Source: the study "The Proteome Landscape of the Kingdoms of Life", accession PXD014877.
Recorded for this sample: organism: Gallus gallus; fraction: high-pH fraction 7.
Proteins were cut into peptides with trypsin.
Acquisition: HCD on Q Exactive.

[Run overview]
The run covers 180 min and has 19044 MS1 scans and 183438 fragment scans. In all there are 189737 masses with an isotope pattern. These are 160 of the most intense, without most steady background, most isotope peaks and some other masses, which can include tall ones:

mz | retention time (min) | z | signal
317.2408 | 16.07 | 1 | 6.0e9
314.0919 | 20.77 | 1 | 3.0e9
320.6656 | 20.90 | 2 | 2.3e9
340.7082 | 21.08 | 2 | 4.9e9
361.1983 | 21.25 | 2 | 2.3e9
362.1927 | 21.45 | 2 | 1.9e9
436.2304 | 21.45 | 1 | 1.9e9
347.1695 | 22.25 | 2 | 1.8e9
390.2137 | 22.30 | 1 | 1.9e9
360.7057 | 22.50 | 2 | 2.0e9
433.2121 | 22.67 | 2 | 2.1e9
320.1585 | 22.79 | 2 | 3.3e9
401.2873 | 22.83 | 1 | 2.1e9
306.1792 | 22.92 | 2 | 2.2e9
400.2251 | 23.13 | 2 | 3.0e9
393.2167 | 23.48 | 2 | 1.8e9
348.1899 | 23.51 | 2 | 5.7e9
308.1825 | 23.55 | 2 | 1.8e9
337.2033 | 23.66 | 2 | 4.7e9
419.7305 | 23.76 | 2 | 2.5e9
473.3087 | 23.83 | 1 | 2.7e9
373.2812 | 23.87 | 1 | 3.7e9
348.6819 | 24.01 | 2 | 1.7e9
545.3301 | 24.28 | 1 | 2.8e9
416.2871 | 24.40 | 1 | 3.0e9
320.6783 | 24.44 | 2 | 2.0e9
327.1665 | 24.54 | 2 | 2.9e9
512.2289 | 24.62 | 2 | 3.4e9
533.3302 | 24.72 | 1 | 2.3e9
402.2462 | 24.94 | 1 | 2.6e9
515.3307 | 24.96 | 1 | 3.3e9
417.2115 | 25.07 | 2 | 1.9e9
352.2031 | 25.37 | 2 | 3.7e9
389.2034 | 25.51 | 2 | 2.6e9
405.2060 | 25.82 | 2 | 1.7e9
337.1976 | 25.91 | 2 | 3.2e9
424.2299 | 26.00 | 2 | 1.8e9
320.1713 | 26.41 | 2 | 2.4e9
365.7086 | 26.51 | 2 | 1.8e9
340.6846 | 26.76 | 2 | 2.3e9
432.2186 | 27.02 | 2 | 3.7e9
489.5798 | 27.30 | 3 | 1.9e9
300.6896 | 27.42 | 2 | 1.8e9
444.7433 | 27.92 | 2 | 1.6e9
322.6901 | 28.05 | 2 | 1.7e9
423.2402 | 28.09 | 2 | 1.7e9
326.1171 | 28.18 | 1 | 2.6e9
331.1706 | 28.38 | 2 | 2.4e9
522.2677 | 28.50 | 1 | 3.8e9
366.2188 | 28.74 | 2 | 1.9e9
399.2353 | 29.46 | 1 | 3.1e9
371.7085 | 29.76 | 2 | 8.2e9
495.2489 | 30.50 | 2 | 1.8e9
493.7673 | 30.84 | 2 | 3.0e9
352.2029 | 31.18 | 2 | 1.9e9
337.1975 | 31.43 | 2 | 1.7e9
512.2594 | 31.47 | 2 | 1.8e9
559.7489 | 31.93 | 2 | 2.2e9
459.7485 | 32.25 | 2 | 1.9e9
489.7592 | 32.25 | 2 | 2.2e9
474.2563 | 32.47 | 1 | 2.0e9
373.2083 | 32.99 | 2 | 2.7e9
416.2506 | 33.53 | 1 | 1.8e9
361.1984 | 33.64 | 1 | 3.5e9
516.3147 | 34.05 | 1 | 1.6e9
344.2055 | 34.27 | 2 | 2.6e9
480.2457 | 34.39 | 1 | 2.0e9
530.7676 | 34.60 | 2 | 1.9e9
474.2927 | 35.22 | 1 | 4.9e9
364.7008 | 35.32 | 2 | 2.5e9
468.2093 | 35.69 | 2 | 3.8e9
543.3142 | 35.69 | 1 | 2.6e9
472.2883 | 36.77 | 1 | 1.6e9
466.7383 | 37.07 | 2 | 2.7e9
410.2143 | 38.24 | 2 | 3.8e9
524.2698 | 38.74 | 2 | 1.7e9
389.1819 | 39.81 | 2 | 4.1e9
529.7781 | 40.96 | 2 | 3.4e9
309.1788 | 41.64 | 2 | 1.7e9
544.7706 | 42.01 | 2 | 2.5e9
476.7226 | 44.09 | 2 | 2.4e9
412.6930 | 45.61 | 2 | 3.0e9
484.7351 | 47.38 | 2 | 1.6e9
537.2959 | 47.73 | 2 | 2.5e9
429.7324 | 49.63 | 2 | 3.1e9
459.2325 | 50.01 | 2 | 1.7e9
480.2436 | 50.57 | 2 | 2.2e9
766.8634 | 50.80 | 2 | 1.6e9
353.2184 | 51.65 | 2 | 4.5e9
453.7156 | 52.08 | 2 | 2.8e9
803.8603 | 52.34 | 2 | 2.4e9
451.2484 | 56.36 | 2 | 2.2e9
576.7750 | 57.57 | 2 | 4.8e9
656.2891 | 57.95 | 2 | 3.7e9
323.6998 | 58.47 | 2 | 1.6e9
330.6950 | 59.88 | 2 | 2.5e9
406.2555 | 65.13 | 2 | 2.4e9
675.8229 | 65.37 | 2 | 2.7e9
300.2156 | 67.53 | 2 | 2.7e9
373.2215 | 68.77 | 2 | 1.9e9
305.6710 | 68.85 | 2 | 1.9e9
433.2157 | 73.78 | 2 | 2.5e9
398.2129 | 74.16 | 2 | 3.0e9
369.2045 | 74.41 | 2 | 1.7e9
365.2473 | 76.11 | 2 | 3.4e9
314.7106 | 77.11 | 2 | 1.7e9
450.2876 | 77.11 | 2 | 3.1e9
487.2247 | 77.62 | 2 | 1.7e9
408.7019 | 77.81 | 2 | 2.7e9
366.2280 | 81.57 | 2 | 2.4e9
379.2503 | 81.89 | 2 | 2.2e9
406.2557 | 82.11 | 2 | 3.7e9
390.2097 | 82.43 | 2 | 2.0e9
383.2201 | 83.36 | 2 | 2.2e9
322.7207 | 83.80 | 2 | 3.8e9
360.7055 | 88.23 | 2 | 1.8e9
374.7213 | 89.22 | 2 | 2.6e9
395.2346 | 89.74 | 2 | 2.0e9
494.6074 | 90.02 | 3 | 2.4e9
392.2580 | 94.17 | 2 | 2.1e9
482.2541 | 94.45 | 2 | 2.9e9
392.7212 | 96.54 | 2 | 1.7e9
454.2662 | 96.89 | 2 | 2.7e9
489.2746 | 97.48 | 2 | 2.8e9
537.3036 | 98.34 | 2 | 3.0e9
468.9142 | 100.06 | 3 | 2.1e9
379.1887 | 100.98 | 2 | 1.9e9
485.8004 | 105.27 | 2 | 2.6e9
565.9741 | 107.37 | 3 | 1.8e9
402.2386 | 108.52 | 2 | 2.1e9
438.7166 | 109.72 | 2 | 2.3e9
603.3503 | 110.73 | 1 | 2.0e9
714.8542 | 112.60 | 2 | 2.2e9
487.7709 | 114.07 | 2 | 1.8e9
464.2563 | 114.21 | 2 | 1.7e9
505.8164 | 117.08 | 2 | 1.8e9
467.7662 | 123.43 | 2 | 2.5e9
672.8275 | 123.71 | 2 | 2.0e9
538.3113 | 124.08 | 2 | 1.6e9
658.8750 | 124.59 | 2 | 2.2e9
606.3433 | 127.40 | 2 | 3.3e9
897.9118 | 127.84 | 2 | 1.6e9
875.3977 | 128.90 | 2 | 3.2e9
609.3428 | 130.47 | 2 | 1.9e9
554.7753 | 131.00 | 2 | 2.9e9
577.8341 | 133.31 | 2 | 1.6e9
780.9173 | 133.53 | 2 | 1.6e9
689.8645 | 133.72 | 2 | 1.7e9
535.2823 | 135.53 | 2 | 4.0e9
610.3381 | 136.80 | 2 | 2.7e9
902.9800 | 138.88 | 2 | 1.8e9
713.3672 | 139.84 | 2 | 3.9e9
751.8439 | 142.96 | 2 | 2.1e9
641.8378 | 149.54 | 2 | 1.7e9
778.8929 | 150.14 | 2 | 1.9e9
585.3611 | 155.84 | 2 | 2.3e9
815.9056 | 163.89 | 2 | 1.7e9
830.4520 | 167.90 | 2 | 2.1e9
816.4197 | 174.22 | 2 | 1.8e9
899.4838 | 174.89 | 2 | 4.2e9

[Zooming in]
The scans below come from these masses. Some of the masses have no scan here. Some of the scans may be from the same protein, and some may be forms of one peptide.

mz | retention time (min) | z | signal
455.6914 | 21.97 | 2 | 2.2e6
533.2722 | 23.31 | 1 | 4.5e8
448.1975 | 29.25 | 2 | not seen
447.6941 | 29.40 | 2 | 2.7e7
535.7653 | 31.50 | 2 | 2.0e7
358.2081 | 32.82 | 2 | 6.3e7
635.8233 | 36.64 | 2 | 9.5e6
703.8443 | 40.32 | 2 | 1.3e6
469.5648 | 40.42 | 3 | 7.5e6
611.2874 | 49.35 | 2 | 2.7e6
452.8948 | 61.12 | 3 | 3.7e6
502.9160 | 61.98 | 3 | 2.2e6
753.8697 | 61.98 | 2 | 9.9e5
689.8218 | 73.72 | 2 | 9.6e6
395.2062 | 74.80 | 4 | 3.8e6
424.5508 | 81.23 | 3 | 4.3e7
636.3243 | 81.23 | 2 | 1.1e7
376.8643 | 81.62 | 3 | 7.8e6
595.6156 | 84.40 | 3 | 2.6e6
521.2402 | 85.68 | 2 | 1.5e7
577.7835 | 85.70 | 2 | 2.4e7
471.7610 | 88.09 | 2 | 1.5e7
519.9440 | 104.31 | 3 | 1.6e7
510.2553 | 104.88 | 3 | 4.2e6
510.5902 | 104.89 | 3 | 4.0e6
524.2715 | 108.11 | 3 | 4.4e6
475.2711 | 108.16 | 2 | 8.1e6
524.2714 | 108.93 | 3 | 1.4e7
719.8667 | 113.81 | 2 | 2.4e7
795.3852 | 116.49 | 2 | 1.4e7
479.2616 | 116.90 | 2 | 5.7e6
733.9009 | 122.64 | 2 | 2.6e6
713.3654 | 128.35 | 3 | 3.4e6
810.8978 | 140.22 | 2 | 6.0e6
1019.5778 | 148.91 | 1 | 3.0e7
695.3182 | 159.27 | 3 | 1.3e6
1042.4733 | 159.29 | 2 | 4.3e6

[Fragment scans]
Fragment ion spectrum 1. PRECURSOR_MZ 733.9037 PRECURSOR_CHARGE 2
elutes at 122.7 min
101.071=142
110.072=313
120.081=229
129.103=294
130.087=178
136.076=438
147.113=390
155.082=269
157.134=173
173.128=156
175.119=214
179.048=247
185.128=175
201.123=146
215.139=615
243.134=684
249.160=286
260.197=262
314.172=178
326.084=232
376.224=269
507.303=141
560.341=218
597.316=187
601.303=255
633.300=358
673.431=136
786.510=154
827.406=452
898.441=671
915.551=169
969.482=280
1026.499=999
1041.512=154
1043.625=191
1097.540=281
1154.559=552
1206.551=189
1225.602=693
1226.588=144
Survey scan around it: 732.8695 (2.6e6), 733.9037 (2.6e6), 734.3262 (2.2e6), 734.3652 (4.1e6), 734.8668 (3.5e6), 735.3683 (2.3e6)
Best hit: LYM[+15.9949]QELIAITQK
Chance of being right: 0.90
Labelled peaks: 101.071 [immonium Q] | 129.103 [y1-H2O+] | 130.087 [y1-NH3+] | 136.076 [immonium Y] | 147.113 [y1+] | 249.160 [a2+] | 376.224 [y3+] | 560.341 [y5+] | 673.431 [y6+] | 786.510 [y7+] | 915.551 [y8+]

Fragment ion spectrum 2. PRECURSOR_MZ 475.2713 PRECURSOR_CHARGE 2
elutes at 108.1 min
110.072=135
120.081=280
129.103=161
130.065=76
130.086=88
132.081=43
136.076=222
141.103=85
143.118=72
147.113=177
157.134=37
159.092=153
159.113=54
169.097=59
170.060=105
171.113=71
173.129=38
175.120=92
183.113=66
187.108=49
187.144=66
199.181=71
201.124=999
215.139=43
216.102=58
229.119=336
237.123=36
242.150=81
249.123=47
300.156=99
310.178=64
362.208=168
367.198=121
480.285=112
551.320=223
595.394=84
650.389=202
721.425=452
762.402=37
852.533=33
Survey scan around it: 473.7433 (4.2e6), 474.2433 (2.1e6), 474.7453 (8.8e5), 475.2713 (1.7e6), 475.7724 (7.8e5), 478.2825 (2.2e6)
Best hit: DLAVALGYK
Chance of being right: 0.99
Labelled peaks: 129.103 [y1-H2O+] | 130.086 [y1-NH3+] | 136.076 [immonium Y] | 143.118 [int AV-CO] | 147.113 [y1+] | 171.113 [int AV] | 201.124 [a2+] | 229.119 [b2+] | 242.150 [int AVA] | 300.156 [b3+] | 310.178 [y2+] | 367.198 [y3+] | 480.285 [y4+] | 551.320 [y5+] | 650.389 [y6+] | 721.425 [y7+]

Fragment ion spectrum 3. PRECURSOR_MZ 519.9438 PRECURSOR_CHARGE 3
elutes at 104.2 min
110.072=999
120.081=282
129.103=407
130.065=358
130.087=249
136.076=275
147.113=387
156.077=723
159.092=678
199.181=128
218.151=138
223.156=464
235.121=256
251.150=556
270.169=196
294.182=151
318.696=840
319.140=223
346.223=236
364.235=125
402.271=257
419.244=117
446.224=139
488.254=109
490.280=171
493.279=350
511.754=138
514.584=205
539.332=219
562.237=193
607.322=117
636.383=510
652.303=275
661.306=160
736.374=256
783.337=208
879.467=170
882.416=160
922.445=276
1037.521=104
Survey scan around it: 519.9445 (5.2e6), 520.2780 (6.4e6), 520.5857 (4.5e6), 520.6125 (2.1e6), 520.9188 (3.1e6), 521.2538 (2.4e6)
Best hit: HLLEWGADPHALAK
Chance of being right: 0.99
Labelled peaks: 110.072 [immonium H] | 129.103 [y1-H2O+] | 130.087 [y1-NH3+] | 147.113 [y1+] | 159.092 [immonium W] | 218.151 [y2+] | 223.156 [a2+] | 235.121 [int PH] | 251.150 [b2+] | 270.169 [y5++] | 318.696 [y6++] | 346.223 [b3-H2O+] | 364.235 [b3+] | 402.271 [y4+] | 419.244 [int PHAL] | 490.280 [int PHALA] | 493.279 [b4+] | 539.332 [y5+] | 636.383 [y6+] | 736.374 [b6+] | 879.467 [y9+] | 922.445 [b8+]

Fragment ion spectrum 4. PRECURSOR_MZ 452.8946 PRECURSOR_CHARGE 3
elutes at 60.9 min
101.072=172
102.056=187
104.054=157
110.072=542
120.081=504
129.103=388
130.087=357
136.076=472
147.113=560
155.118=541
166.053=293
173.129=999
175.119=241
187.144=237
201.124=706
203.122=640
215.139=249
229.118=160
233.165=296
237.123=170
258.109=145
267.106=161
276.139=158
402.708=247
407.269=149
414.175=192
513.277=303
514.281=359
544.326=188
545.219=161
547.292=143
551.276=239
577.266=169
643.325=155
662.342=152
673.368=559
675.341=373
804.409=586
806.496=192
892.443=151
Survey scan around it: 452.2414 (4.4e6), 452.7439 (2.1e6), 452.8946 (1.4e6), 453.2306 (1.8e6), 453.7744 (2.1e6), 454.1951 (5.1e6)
Best hit: TVYTGIDHHWK
Chance of being right: 0.90
Labelled peaks: 110.072 [immonium H] | 129.103 [y1-H2O+] | 130.087 [y1-NH3+] | 136.076 [immonium Y] | 147.113 [y1+] | 173.129 [a2+] | 201.124 [b2+] | 892.443 [y7+]

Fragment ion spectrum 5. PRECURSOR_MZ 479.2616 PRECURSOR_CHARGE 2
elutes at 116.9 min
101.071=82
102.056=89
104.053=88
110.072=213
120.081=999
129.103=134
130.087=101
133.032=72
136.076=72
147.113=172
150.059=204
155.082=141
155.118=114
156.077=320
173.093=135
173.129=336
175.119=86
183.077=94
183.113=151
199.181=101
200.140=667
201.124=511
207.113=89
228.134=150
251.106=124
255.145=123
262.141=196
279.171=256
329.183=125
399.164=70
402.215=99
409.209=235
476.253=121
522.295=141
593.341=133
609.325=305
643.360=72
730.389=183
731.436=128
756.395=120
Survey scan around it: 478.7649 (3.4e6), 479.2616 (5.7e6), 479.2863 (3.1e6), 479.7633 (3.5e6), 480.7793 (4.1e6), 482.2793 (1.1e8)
Best hit: NLSLQFVH
Chance of being right: 0.98
Labelled peaks: 101.071 [immonium Q] | 110.072 [immonium H] | 120.081 [immonium F] | 156.077 [y1+] | 200.140 [a2+] | 228.134 [b2+] | 255.145 [y2+] | 329.183 [int SLQ] | 402.215 [y3+] | 476.253 [int SLQF] | 643.360 [y5+] | 730.389 [y6+]

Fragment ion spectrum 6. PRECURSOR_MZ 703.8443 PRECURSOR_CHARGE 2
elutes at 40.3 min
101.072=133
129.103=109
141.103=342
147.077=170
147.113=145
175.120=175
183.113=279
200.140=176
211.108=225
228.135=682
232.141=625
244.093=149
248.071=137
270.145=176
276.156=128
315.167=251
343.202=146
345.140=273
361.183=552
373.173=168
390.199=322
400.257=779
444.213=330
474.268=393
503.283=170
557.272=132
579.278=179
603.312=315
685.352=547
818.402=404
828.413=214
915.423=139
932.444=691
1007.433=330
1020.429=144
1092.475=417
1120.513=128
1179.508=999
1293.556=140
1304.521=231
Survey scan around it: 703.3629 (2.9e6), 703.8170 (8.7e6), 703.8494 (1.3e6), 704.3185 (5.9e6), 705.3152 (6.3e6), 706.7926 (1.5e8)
Best hit: K[+57.0215]TYEPSEDPGVK
Chance of being right: 0.40
Labelled peaks: 129.103 [y1-H2O+] | 147.113 [y1+] | 270.145 [b2-NH3+] | 400.257 [y4+] | 579.278 [b4+] | 828.413 [y8+] | 1007.433 [b8+] | 1120.513 [y10+]

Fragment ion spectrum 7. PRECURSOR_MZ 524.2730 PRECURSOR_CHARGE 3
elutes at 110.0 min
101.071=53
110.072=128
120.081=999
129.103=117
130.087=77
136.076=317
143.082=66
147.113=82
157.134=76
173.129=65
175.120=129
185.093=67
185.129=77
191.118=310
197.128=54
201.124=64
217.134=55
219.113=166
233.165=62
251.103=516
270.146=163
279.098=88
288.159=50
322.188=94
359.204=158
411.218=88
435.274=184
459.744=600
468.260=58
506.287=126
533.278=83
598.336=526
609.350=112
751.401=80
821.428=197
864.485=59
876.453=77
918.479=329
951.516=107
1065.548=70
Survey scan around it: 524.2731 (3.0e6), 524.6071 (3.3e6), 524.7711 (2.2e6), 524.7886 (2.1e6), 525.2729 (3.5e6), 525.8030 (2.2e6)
Best hit: FASTVFPPDHIPSR
Chance of being right: 0.99
Labelled peaks: 110.072 [immonium H] | 120.081 [immonium F] | 173.129 [int TV-CO] | 175.120 [y1+] | 185.093 [int PS] | 191.118 [a2+] | 201.124 [int TV] | 219.113 [b2+] | 359.204 [y3+] | 411.218 [y7++] | 459.744 [y8++] | 533.278 [y9++] | 609.350 [y5+] | 821.428 [y7+] | 918.479 [y8+] | 1065.548 [y9+]

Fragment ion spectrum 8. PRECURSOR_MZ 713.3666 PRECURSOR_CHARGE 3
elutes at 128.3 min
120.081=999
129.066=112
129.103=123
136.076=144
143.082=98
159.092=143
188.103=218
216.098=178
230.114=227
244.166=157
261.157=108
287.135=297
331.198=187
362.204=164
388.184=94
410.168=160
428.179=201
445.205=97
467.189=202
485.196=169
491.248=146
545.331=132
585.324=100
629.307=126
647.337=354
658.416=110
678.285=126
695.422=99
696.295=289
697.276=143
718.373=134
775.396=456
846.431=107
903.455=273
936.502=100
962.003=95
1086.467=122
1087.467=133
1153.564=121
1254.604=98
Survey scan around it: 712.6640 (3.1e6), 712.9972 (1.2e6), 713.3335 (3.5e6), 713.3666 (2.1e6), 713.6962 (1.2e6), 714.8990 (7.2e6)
Best hit: NTGEIK[+57.0215]ALTGC[+57.0215]DYLTISPK
Chance of being right: 0.35
Labelled peaks: 129.103 [y1-H2O+] | 136.076 [immonium Y] | 188.103 [a2+] | 216.098 [b2+] | 244.166 [y2+] | 331.198 [y3+] | 545.331 [y5+] | 658.416 [y6+] | 936.502 [y8+] | 962.003 [y17++] | 1153.564 [y10+] | 1254.604 [y11+]

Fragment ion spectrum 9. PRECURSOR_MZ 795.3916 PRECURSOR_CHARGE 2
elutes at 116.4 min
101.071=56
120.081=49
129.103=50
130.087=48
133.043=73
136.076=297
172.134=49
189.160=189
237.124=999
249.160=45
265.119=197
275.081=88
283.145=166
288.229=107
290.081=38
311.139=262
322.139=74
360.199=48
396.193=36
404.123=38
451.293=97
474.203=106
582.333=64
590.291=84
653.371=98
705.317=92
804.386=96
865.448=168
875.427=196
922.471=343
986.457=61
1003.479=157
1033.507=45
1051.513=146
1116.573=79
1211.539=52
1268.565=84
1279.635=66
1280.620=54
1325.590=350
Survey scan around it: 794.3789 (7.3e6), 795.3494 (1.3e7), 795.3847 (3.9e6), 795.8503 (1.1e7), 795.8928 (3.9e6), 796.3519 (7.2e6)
Best hit: YFYLQAVDTEGQR
Chance of being right: 0.90
Labelled peaks: 101.071 [immonium Q] | 120.081 [immonium F] | 136.076 [immonium Y] | 283.145 [a2+] | 311.139 [b2+] | 360.199 [y3+] | 474.203 [b3+] | 590.291 [y5+] | 705.317 [y6+] | 804.386 [y7+] | 875.427 [y8+] | 986.457 [y9-NH3+] | 1003.479 [y9+] | 1116.573 [y10+] | 1279.635 [y11+]

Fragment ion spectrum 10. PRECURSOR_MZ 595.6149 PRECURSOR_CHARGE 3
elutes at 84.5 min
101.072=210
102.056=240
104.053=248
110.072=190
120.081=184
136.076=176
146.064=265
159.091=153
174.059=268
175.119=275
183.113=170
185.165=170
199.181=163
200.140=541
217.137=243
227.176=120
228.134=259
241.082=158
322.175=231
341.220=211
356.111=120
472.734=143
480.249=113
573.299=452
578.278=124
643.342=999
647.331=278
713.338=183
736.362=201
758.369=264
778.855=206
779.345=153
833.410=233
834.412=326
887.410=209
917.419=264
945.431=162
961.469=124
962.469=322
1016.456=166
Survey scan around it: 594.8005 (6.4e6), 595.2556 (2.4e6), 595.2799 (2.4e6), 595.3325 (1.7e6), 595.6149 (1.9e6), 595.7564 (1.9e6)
Best hit: NLMSGNHISFSSTSSSK via the M+1 peak
Chance of being right: 0.60
Labelled peaks: 104.053 [immonium M] | 110.072 [immonium H] | 120.081 [immonium F] | 200.140 [a2+] | 228.134 [b2+] | 578.278 [y6-H2O+] | 713.338 [y14++] | 778.855 [y15++] | 917.419 [y9+]

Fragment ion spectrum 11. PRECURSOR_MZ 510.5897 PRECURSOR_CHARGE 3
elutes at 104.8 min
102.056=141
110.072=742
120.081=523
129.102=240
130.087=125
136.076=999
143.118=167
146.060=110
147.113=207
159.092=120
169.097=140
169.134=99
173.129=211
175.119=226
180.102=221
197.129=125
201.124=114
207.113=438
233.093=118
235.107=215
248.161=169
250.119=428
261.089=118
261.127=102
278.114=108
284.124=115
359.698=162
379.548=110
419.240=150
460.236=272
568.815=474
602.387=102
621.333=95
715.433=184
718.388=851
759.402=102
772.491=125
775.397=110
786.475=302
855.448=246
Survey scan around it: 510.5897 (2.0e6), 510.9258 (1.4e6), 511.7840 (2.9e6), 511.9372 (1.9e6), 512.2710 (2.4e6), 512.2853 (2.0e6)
Best hit: NYDPALHPFEVAR via the M+1 peak
Chance of being right: 0.99
Labelled peaks: 102.056 [immonium E] | 110.072 [immonium H] | 120.081 [immonium F] | 136.076 [immonium Y] | 169.097 [int PA] | 175.119 [y1+] | 250.119 [a2+] | 261.089 [b2-NH3+] | 278.114 [b2+] | 284.124 [int DPA] | 359.698 [y6++] | 379.548 [y10+++] | 419.240 [int PALH] | 568.815 [y10++] | 621.333 [y5+] | 718.388 [y6+] | 855.448 [y7+]

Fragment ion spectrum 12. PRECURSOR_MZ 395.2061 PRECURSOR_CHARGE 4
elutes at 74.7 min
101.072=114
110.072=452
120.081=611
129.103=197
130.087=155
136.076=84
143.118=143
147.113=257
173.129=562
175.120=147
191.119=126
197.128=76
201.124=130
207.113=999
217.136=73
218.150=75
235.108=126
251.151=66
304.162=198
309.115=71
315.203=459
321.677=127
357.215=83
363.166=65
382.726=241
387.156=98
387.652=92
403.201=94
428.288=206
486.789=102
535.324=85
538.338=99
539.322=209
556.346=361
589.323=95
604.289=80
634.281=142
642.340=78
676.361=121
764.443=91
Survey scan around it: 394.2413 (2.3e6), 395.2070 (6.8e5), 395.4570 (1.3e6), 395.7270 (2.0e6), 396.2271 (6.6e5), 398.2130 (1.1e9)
Best hit: none found

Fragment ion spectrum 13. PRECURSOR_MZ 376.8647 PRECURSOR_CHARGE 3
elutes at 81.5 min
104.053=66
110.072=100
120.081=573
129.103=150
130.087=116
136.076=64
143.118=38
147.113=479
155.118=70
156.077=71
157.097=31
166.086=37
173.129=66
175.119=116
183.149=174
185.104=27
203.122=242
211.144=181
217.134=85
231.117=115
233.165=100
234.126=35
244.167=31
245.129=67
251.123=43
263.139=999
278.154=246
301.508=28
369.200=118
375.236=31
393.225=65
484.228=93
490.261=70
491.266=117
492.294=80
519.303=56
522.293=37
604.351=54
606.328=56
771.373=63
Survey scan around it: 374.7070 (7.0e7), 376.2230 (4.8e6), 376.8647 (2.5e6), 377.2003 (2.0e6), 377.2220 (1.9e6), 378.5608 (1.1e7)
Best hit: PFLSSLDGHR
Chance of being right: 0.55
Labelled peaks: 110.072 [immonium H] | 120.081 [immonium F] | 175.119 [y1+] | 185.104 [y3++] | 217.134 [a2+] | 245.129 [b2+] | 369.200 [y3+] | 484.228 [y4+] | 771.373 [y7+]

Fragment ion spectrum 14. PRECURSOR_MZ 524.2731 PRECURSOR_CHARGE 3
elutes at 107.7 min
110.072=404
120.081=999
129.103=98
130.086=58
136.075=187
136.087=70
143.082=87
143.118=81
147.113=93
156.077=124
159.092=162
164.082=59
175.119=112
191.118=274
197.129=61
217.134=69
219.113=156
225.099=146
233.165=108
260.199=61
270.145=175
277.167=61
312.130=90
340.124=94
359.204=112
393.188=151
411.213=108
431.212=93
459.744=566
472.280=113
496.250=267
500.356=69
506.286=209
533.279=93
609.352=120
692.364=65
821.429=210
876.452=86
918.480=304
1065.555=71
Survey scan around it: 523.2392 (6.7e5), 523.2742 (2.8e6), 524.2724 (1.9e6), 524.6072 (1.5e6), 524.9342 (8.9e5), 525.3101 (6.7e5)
The same precursor as scan 7, but 2 min earlier. Shared peaks include that scan's y1+, y3+, y5+, y7+, y8+, y8++, y9+ and y9++.
Best hit: FASTVFPPDHIPSR
Chance of being right: 0.99
Labelled peaks: 110.072 [immonium H] | 120.081 [immonium F] | 175.119 [y1+] | 191.118 [a2+] | 219.113 [b2+] | 359.204 [y3+] | 459.744 [y8++] | 533.279 [y9++] | 609.352 [y5+] | 821.429 [y7+] | 918.480 [y8+] | 1065.555 [y9+]

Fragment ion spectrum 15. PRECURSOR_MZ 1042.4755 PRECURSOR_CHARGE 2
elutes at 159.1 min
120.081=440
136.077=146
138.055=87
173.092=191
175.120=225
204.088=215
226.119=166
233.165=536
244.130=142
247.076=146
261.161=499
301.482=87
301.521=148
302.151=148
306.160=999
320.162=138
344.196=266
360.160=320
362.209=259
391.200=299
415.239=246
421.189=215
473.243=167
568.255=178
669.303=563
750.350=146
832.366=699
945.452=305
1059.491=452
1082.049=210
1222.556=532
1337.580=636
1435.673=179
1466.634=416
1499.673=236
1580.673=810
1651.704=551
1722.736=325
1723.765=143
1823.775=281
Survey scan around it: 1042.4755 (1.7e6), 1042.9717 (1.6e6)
Best hit: IFTAANEDYNLYTFDMR
Chance of being right: 0.99
Labelled peaks: 120.081 [immonium F] | 136.077 [immonium Y] | 173.092 [int TA] | 175.120 [y1+] | 226.119 [int TAA-H2O] | 233.165 [a2+] | 244.130 [int TAA] | 247.076 [int DM] | 261.161 [b2+] | 302.151 [int FTA-H2O] | 306.160 [y2+] | 320.162 [int FTA] | 344.196 [b3-H2O+] | 362.209 [b3+] | 391.200 [int YNL] | 415.239 [b4-H2O+] | 421.189 [y3+] | 568.255 [y4+] | 669.303 [y5+] | 832.366 [y6+] | 945.452 [y7+] | 1059.491 [y8+] | 1222.556 [y9+] | 1337.580 [y10+] | 1466.634 [y11+] | 1499.673 [b13-NH3+] | 1580.673 [y12+] | 1651.704 [y13+] | 1722.736 [y14+] | 1823.775 [y15+]

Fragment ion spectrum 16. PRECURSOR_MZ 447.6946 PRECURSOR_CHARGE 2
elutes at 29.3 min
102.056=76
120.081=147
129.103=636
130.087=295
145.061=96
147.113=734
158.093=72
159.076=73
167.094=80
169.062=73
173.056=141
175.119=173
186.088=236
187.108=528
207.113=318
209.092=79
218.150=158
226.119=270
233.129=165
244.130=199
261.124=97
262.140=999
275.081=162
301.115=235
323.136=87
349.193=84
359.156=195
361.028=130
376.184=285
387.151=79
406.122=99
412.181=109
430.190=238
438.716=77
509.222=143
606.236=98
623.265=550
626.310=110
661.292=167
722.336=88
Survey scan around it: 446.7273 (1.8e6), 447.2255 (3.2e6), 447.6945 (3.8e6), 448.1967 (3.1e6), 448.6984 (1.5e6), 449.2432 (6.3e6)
Best hit: DGVNC[+57.0215]MAK
Chance of being right: 0.99
Labelled peaks: 129.103 [y1-H2O+] | 130.087 [y1-NH3+] | 145.061 [a2+] | 147.113 [y1+] | 173.056 [b2+] | 218.150 [y2+] | 244.130 [a3+] | 349.193 [y3+] | 406.122 [int NC[+57.0215]M] | 509.222 [y4+] | 606.236 [y5-NH3+] | 623.265 [y5+] | 722.336 [y6+]

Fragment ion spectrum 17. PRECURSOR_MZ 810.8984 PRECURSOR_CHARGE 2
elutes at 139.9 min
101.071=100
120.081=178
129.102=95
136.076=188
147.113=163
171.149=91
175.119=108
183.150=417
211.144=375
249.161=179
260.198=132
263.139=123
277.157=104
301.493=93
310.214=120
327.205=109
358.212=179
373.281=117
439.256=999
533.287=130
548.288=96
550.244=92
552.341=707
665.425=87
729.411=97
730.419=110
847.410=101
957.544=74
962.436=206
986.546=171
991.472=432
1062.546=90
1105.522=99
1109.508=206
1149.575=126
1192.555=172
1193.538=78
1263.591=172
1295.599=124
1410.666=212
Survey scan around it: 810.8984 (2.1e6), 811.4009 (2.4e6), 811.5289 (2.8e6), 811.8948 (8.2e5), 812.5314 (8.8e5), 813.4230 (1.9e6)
Best hit: PLFASNPFEQDVEK
Chance of being right: 0.90
Labelled peaks: 101.071 [immonium Q] | 120.081 [immonium F] | 129.102 [y1-H2O+] | 147.113 [y1+] | 183.150 [a2+] | 211.144 [b2+] | 358.212 [b3+] | 991.472 [y8+] | 1105.522 [y9+] | 1192.555 [y10+] | 1263.591 [y11+] | 1410.666 [y12+]

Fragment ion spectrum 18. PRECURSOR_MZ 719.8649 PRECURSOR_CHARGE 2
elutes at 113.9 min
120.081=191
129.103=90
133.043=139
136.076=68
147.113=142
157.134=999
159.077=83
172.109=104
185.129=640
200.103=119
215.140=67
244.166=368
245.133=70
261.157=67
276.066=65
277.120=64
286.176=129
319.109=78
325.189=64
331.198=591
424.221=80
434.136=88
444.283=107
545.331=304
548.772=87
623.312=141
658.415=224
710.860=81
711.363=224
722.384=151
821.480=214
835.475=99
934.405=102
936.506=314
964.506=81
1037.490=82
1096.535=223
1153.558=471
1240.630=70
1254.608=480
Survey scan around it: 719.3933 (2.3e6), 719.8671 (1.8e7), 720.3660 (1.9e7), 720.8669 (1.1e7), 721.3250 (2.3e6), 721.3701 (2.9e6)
Best hit: ALTGC[+57.0215]DYLTISPK
Chance of being right: 0.99
Labelled peaks: 129.103 [y1-H2O+] | 133.043 [immonium C(cam)] | 136.076 [immonium Y] | 147.113 [y1+] | 157.134 [a2+] | 159.077 [int TG] | 185.129 [b2+] | 215.140 [int LT] | 244.166 [y2+] | 276.066 [int C[+57.0215]D] | 286.176 [b3+] | 319.109 [int TGC[+57.0215]] | 325.189 [b4-H2O+] | 331.198 [y3+] | 434.136 [int TGC[+57.0215]D] | 444.283 [y4+] | 545.331 [y5+] | 548.772 [y9++] | 658.415 [y6+] | 710.860 [precursor-H2O++] | 821.480 [y7+] | 936.506 [y8+] | 1096.535 [y9+] | 1153.558 [y10+] | 1254.608 [y11+]

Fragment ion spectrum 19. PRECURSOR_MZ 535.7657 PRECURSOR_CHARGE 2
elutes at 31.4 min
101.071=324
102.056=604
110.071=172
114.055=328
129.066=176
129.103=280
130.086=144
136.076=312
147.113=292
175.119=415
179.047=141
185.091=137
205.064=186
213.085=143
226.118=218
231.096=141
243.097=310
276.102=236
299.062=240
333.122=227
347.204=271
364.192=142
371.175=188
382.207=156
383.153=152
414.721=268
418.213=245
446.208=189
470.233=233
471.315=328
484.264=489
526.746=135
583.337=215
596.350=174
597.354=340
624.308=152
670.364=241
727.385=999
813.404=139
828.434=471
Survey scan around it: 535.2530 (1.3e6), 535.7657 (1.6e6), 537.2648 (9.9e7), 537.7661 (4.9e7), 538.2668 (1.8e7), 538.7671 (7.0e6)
Best hit: [+42.0106]-AETGSVHATR
Chance of being right: 0.99
Labelled peaks: 102.056 [immonium E] | 110.071 [immonium H] | 114.055 [b1+] | 175.119 [y1+] | 213.085 [int ET-H2O] | 231.096 [int ET] | 243.097 [b2+] | 347.204 [y3+] | 364.192 [y7++] | 383.153 [b4-H2O+] | 414.721 [y8++] | 470.233 [y9-H2O++] | 484.264 [y4+] | 583.337 [y5+] | 670.364 [y6+] | 727.385 [y7+] | 828.434 [y8+]

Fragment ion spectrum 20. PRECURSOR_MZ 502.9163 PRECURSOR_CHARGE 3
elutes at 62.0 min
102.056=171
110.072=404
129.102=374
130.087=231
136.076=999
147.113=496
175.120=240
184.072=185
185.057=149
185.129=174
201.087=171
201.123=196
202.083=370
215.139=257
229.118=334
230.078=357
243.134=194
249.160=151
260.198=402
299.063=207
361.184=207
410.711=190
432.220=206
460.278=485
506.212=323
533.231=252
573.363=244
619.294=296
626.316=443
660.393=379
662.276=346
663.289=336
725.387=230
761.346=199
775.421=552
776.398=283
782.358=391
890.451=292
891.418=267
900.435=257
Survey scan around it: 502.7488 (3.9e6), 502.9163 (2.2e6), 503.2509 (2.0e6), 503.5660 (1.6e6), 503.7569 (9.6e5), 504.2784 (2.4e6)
Best hit: KAEPEAVYIDEDK
Chance of being right: 0.90
Labelled peaks: 102.056 [immonium E] | 129.102 [y1-H2O+] | 130.087 [y1-NH3+] | 136.076 [immonium Y] | 147.113 [y1+] | 506.212 [y4+] | 619.294 [y5+] | 626.316 [b6+] | 725.387 [b7+] | 782.358 [y6+]
Probable co-eluting peptide: NDDSLAEIK, 2+, precursor 502.75. Ions: 230.078 [b2+] | 260.198 [y2+] | 460.278 [y4+] | 573.363 [y5+] | 660.393 [y6+] | 775.421 [y7+] | 890.451 [y8+]

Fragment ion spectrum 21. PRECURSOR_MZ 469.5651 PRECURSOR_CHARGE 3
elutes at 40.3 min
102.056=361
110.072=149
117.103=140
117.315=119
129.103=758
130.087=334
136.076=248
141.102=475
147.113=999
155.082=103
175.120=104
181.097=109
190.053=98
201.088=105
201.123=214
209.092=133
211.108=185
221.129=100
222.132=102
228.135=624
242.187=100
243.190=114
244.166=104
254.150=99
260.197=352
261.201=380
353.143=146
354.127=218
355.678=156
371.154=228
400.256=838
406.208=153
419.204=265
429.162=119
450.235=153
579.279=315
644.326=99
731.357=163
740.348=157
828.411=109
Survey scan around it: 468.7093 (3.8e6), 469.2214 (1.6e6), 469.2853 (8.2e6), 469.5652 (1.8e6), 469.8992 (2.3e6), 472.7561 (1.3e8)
Best hit: K[+57.0215]TYEPSEDPGVK
Chance of being right: 0.65
Competing matches: [+57.0215]-KTYEPSEDPGVK (0.05)
Localization is not certain.
Labelled peaks (top candidate): 102.056 [immonium E] | 129.103 [y1-H2O+] | 130.087 [y1-NH3+] | 136.076 [immonium Y] | 147.113 [y1+] | 254.150 [int PGV] | 400.256 [y4+] | 429.162 [int PSED] | 450.235 [b3+] | 579.279 [b4+] | 644.326 [y6+] | 731.357 [y7+] | 828.411 [y8+]

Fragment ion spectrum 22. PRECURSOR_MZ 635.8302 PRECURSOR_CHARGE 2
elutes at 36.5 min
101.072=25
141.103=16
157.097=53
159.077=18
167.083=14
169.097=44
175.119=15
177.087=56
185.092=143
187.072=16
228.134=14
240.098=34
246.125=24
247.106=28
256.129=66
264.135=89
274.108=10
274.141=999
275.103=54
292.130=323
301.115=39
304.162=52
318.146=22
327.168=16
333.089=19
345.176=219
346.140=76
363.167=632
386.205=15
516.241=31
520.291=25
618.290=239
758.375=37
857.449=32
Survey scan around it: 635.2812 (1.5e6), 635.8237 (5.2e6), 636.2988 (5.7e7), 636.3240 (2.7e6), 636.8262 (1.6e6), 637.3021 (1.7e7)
Best hit: GENLVNKPDER
Chance of being right: 0.80
Labelled peaks: 159.077 [a2+] | 175.119 [y1+] | 187.072 [b2+] | 301.115 [b3+] | 304.162 [y2+] | 516.241 [y4+] | 758.375 [y6+] | 857.449 [y7+]

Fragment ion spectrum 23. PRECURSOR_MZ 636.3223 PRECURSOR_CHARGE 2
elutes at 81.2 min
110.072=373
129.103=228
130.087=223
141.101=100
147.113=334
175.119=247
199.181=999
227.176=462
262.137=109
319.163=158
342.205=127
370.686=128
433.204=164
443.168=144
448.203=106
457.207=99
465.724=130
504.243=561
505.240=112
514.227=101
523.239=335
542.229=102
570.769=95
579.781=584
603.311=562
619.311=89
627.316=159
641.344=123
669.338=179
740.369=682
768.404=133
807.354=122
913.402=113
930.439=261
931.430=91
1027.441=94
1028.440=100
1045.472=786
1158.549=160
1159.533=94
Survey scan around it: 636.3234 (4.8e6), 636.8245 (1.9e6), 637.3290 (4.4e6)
Best hit: ILDW[+3.9949]HVANGDK
Chance of being right: 0.90
Labelled peaks: 110.072 [immonium H] | 129.103 [y1-H2O+] | 130.087 [y1-NH3+] | 147.113 [y1+] | 199.181 [a2+] | 227.176 [b2+] | 262.137 [y2+] | 319.163 [y3+] | 342.205 [b3+] | 370.686 [y7++] | 433.204 [y4+] | 443.168 [int DW[+3.9949]H] | 457.207 [y8-NH3++] | 465.724 [y8++] | 504.243 [y5+] | 514.227 [y9-H2O++] | 523.239 [y9++] | 570.769 [y10-H2O++] | 579.781 [y10++] | 603.311 [y6+] | 627.316 [precursor-H2O++] | 641.344 [a5+] | 669.338 [b5+] | 740.369 [y7+] | 768.404 [b6+] | 930.439 [y8+] | 1028.440 [y9-NH3+] | 1045.472 [y9+] | 1158.549 [y10+]

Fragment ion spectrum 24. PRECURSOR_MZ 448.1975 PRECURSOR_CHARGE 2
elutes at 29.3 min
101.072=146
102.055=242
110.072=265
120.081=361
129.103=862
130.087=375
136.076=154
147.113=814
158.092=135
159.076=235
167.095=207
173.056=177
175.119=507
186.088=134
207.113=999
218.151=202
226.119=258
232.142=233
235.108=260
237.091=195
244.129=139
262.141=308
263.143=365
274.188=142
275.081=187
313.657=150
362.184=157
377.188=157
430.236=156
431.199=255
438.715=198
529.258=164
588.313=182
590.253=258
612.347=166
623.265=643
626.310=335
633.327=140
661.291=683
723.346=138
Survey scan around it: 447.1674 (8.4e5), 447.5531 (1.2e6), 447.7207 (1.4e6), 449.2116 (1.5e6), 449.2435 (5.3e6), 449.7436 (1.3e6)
Best hit: DGVNC[+57.0215]MAK via the M+1 peak
Chance of being right: 0.98
Labelled peaks: 129.103 [y1-H2O+] | 130.087 [y1-NH3+] | 147.113 [y1+] | 173.056 [b2+] | 218.151 [y2+] | 244.129 [a3+] | 623.265 [y5+]

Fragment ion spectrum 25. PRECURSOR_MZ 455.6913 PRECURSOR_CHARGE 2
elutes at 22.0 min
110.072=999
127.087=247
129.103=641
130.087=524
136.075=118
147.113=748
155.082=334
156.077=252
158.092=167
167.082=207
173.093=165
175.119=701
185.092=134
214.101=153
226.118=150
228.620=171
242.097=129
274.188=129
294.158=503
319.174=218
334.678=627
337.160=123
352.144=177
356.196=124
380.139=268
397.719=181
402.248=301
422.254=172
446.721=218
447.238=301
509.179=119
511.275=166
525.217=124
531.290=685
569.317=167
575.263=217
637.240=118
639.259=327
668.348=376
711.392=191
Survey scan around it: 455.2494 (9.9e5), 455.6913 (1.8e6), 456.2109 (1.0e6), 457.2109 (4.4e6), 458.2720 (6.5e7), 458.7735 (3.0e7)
Compared with scan 16, the neutral mass is about 15.99 Da heavier. Recurring here: scan 16's y1+. Moved by the same mass: that scan's y4+ to 525.217, y5+ to 639.259.
Best hit: DGVNC[+57.0215]M[+15.9949]AK
Chance of being right: 0.90
Labelled peaks: 129.103 [y1-H2O+] | 130.087 [y1-NH3+] | 147.113 [y1+] | 525.217 [y4+] | 575.263 [y5-CH4SO+] | 639.259 [y5+]

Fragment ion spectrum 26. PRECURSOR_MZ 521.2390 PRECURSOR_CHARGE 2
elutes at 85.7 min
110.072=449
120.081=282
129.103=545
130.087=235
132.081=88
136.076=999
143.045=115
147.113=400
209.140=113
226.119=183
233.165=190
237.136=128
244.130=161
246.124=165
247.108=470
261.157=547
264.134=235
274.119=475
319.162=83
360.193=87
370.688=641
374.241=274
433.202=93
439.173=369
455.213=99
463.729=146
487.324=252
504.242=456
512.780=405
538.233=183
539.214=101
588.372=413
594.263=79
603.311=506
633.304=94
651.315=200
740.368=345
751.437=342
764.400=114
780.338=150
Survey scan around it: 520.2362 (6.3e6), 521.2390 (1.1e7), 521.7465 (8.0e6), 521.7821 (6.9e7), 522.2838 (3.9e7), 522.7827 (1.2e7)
Relative to scan 23, this peptide measures about 230.17 Da lighter. The peaks in common include that scan's y1+, y3+, y4+, y5+, y6+, y7+ and y7++. Shifted by that mass: scan 23's b5+ to 439.173 (b3+ here).
Best hit: DWHVANGDK
Chance of being right: 0.99
Labelled peaks: 110.072 [immonium H] | 129.103 [y1-H2O+] | 130.087 [y1-NH3+] | 147.113 [y1+] | 209.140 [int HV-CO] | 237.136 [int HV] | 244.130 [y2-H2O+] | 274.119 [a2+] | 319.162 [y3+] | 370.688 [y7++] | 433.202 [y4+] | 439.173 [b3+] | 455.213 [y8-NH3++] | 463.729 [y8++] | 504.242 [y5+] | 603.311 [y6+] | 740.368 [y7+] | 780.338 [b7+]

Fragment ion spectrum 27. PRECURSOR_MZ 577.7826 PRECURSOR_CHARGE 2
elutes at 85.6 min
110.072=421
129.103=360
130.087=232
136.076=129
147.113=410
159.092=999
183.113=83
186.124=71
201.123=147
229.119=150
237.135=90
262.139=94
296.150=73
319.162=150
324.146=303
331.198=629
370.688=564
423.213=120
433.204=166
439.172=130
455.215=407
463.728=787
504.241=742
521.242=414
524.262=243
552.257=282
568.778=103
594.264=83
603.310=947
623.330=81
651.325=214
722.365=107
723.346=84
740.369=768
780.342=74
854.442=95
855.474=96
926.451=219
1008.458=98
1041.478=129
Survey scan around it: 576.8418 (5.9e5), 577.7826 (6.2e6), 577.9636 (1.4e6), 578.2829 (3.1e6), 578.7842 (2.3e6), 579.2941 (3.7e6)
Compared with scan 26, the neutral mass is about 113.09 Da heavier. The two peak together, so the shorter may have broken off the longer in the ion source. The peaks in common include scan 26's y1+, y3+, y4+, y5+, y6+, y7+, y7++ and y8++. Moved by the same mass: that scan's b3+ to 552.257 (b4+ here).
Best hit: LDWHVANGDK
Chance of being right: 0.99
Labelled peaks: 110.072 [immonium H] | 129.103 [y1-H2O+] | 130.087 [y1-NH3+] | 147.113 [y1+] | 159.092 [immonium W] | 201.123 [a2+] | 229.119 [b2+] | 237.135 [int HV] | 262.139 [y2+] | 296.150 [int WH-CO] | 319.162 [y3+] | 324.146 [int WH] | 370.688 [y7++] | 423.213 [int WHV] | 433.204 [y4+] | 439.172 [int DWH] | 455.215 [y8-NH3++] | 463.728 [y8++] | 504.241 [y5+] | 521.242 [y9++] | 524.262 [a4+] | 552.257 [b4+] | 568.778 [precursor-H2O++] | 603.310 [y6+] | 623.330 [a5+] | 651.325 [b5+] | 722.365 [b6+] | 723.346 [y7-NH3+] | 740.369 [y7+] | 926.451 [y8+] | 1008.458 [b9+] | 1041.478 [y9+]

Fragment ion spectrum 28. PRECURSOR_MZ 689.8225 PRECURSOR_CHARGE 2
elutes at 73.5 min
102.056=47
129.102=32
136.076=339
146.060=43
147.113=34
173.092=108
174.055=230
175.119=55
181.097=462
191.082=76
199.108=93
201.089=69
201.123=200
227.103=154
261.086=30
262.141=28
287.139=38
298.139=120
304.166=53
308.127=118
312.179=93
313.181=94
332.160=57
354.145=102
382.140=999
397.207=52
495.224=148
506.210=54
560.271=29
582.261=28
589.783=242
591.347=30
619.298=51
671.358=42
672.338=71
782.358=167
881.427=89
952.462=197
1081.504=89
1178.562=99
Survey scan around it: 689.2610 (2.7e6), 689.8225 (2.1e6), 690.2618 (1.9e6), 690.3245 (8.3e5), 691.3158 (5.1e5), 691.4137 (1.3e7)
Compared with scan 20, the neutral mass is about 128.10 Da lighter. Recurring here: that scan's y1+, y4+, y5+ and y6+.
Best hit: AEPEAVYIDEDK
Chance of being right: 0.99
Labelled peaks: 102.056 [immonium E] | 129.102 [y1-H2O+] | 136.076 [immonium Y] | 147.113 [y1+] | 173.092 [a2+] | 201.089 [b2+] | 262.141 [y2+] | 298.139 [b3+] | 397.207 [int PEAV] | 506.210 [y4+] | 560.271 [int PEAVY] | 589.783 [y10++] | 619.298 [y5+] | 782.358 [y6+] | 881.427 [y7+] | 952.462 [y8+] | 1081.504 [y9+] | 1178.562 [y10+]

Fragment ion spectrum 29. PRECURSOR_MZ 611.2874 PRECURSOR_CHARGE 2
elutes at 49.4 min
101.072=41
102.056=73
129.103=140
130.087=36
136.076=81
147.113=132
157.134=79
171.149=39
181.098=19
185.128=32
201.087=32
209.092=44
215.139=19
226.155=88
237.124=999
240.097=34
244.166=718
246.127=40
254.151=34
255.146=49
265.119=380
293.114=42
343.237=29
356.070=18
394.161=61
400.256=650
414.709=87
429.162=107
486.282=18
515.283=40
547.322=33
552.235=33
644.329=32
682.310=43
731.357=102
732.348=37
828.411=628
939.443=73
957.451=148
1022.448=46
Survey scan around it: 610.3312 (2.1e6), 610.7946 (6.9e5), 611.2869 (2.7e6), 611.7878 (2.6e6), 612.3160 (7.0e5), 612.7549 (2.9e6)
Best hit: TYEPSEDPGVK
Chance of being right: 0.99
Labelled peaks: 102.056 [immonium E] | 129.103 [y1-H2O+] | 130.087 [y1-NH3+] | 136.076 [immonium Y] | 147.113 [y1+] | 237.124 [a2+] | 254.151 [int PGV] | 265.119 [b2+] | 293.114 [int YE] | 394.161 [b3+] | 400.256 [y4+] | 414.709 [y8++] | 429.162 [int PSED] | 515.283 [y5+] | 644.329 [y6+] | 731.357 [y7+] | 828.411 [y8+] | 939.443 [y9-H2O+] | 957.451 [y9+]

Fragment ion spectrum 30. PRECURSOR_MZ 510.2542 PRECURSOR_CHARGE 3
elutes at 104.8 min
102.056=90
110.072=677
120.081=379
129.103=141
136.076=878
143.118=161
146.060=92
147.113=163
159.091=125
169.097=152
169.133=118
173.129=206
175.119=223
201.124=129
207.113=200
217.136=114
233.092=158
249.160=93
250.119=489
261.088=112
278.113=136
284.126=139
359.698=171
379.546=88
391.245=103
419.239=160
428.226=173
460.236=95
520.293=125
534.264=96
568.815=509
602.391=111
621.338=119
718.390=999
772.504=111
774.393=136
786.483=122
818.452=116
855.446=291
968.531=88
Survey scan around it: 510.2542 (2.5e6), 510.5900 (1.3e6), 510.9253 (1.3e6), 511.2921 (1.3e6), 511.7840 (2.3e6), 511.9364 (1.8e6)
Best hit: NYDPALHPFEVAR
Chance of being right: 0.99
Labelled peaks: 102.056 [immonium E] | 110.072 [immonium H] | 120.081 [immonium F] | 136.076 [immonium Y] | 169.097 [int PA] | 175.119 [y1+] | 250.119 [a2+] | 261.088 [b2-NH3+] | 278.113 [b2+] | 284.126 [int DPA] | 359.698 [y6++] | 379.546 [y10+++] | 419.239 [int PALH] | 428.226 [y7++] | 520.293 [y9++] | 568.815 [y10++] | 621.338 [y5+] | 718.390 [y6+] | 855.446 [y7+] | 968.531 [y8+]

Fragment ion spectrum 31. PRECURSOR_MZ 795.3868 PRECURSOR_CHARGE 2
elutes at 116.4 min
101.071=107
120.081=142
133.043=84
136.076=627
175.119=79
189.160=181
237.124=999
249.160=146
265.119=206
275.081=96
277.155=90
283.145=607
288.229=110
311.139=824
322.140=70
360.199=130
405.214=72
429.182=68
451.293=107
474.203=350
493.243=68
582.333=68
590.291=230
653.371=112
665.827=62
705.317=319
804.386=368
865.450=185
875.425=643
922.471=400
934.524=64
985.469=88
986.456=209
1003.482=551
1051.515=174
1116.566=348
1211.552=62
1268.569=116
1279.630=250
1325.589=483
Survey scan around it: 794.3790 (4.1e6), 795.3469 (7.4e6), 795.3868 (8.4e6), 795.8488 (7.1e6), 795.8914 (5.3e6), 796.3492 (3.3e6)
Same precursor as scan 9 and at about the same time. Shared peaks include that scan's y3+, y5+, y6+, y7+, y8+, y9+, y10+ and y11+.
Best hit: YFYLQAVDTEGQR
Chance of being right: 0.99
Labelled peaks: 101.071 [immonium Q] | 120.081 [immonium F] | 136.076 [immonium Y] | 175.119 [y1+] | 249.160 [int YL-CO] | 277.155 [int YL] | 283.145 [a2+] | 311.139 [b2+] | 360.199 [y3+] | 405.214 [int YLQ] | 474.203 [b3+] | 493.243 [y9-H2O++] | 590.291 [y5+] | 705.317 [y6+] | 804.386 [y7+] | 875.425 [y8+] | 985.469 [y9-H2O+] | 986.456 [y9-NH3+] | 1003.482 [y9+] | 1116.566 [y10+] | 1279.630 [y11+]

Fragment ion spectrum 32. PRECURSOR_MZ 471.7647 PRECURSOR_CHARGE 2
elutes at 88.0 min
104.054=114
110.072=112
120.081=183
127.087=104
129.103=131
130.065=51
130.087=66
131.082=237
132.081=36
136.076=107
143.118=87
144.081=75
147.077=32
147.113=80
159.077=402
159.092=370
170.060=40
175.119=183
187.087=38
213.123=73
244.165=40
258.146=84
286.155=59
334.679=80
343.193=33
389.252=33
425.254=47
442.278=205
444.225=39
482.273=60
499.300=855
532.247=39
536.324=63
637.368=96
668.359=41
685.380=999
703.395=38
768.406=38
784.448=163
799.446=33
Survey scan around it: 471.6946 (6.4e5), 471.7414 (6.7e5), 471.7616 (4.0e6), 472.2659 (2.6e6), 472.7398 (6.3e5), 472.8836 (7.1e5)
Best hit: SAVWGPGLR
Chance of being right: 0.70
Labelled peaks: 131.082 [a2+] | 159.077 [b2+] | 159.092 [immonium W] | 175.119 [y1+] | 258.146 [b3+] | 286.155 [int VW] | 334.679 [y6-NH3++] | 343.193 [y6++] | 425.254 [y4-NH3+] | 442.278 [y4+] | 444.225 [b4+] | 482.273 [y5-NH3+] | 499.300 [y5+] | 668.359 [y6-NH3+] | 685.380 [y6+] | 768.406 [b8+] | 784.448 [y7+]

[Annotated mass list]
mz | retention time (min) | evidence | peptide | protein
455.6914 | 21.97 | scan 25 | DGVNC[+57.0215]M[+15.9949]AK | DCAF13
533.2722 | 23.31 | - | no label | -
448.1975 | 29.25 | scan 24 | DGVNC[+57.0215]MAK via the M+1 peak | DCAF13
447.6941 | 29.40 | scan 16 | DGVNC[+57.0215]MAK | DCAF13
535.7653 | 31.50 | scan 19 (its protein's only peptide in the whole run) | [+42.0106]-AETGSVHATR | ACBD5 (rests on one peptide)
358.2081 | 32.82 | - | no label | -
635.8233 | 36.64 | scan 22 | GENLVNKPDER (uncertain) | Uncharacterized protein (Q5ZKT2), if the peptide is right
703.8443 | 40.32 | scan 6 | K[+57.0215]TYEPSEDPGVK (only a guess) | Transaldolase (Q5ZKN8), if the peptide is right
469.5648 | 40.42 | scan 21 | K[+57.0215]TYEPSEDPGVK (uncertain) | Transaldolase (Q5ZKN8), if the peptide is right
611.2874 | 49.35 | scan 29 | TYEPSEDPGVK | Transaldolase (Q5ZKN8)
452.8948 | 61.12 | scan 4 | TVYTGIDHHWK | DCAF13
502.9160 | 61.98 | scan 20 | KAEPEAVYIDEDK | STAM2
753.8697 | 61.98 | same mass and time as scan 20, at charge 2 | KAEPEAVYIDEDK | STAM2
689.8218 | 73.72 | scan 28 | AEPEAVYIDEDK | STAM2
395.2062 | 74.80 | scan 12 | no label | -
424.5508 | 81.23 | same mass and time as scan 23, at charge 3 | ILDW[+3.9949]HVANGDK | Transaldolase (Q5ZKN8)
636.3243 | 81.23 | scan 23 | ILDW[+3.9949]HVANGDK | Transaldolase (Q5ZKN8)
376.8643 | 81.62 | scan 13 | PFLSSLDGHR (uncertain) | DCAF13, if the peptide is right
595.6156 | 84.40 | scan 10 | NLMSGNHISFSSTSSSK via the M+1 peak (uncertain) | ECPAS, if the peptide is right
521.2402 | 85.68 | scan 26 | DWHVANGDK | Transaldolase (Q5ZKN8)
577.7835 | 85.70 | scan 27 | LDWHVANGDK | Transaldolase (Q5ZKN8)
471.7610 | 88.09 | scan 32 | SAVWGPGLR (uncertain) | KDELC1, if the peptide is right
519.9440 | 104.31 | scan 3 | HLLEWGADPHALAK | Uncharacterized protein (Q5ZKT2)
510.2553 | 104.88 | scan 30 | NYDPALHPFEVAR | DCAF13
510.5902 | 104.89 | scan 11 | NYDPALHPFEVAR via the M+1 peak | DCAF13
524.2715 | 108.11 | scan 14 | FASTVFPPDHIPSR | ECPAS
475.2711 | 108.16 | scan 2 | DLAVALGYK | Uncharacterized protein (Q5ZKT2)
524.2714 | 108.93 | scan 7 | FASTVFPPDHIPSR | ECPAS
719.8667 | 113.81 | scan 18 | ALTGC[+57.0215]DYLTISPK | Transaldolase (Q5ZKN8)
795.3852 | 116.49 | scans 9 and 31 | YFYLQAVDTEGQR | KDELC1
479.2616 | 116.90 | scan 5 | NLSLQFVH | ECPAS
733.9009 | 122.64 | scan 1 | LYM[+15.9949]QELIAITQK | ECPAS
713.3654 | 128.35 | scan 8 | NTGEIK[+57.0215]ALTGC[+57.0215]DYLTISPK (only a guess) | Transaldolase (Q5ZKN8), if the peptide is right
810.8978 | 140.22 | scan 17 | PLFASNPFEQDVEK | STAM2
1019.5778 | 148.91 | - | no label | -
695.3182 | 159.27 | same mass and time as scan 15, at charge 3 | IFTAANEDYNLYTFDMR | DCAF13
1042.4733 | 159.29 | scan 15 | IFTAANEDYNLYTFDMR | DCAF13

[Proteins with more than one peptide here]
- Scans 1, 5, 7 and 14: 3 peptides of Ecm29 proteasome adaptor and scaffold (ECPAS, A0A8V0XKW3). These scans cover residues 373-380, 503-516 and 1525-1536 of its 1849 residues. Scan 10 may belong here too.
- Scans 2 and 3: 2 peptides of Uncharacterized protein (RCJMB04_9e7, Q5ZKT2). These scans cover residues 169-182 and 255-263 of its 283 residues. Scan 22 may belong here too.
- Scans 4, 11, 15, 16, 24, 25 and 30: 4 peptides of DDB1- and CUL4-associated factor 13 (DCAF13, Q5ZLK1). These scans cover residues 27-39, 67-74, 157-167 and 253-269 of its 445 residues. Scan 13 may belong here too.
- Scans 17, 20 and 28: 3 peptides of Signal transducing adaptor molecule 2 (STAM2, A0A8V0Y8L3). These scans cover residues 2-15 and 283-295 of its 531 residues.
- Scans 18, 23, 26, 27 and 29: 5 peptides of Transaldolase (RCJMB04_9n21, Q5ZKN8). These scans cover residues 193-203, 205-215 and 246-258 of its 337 residues. Scans 6, 8 and 21 may belong here too.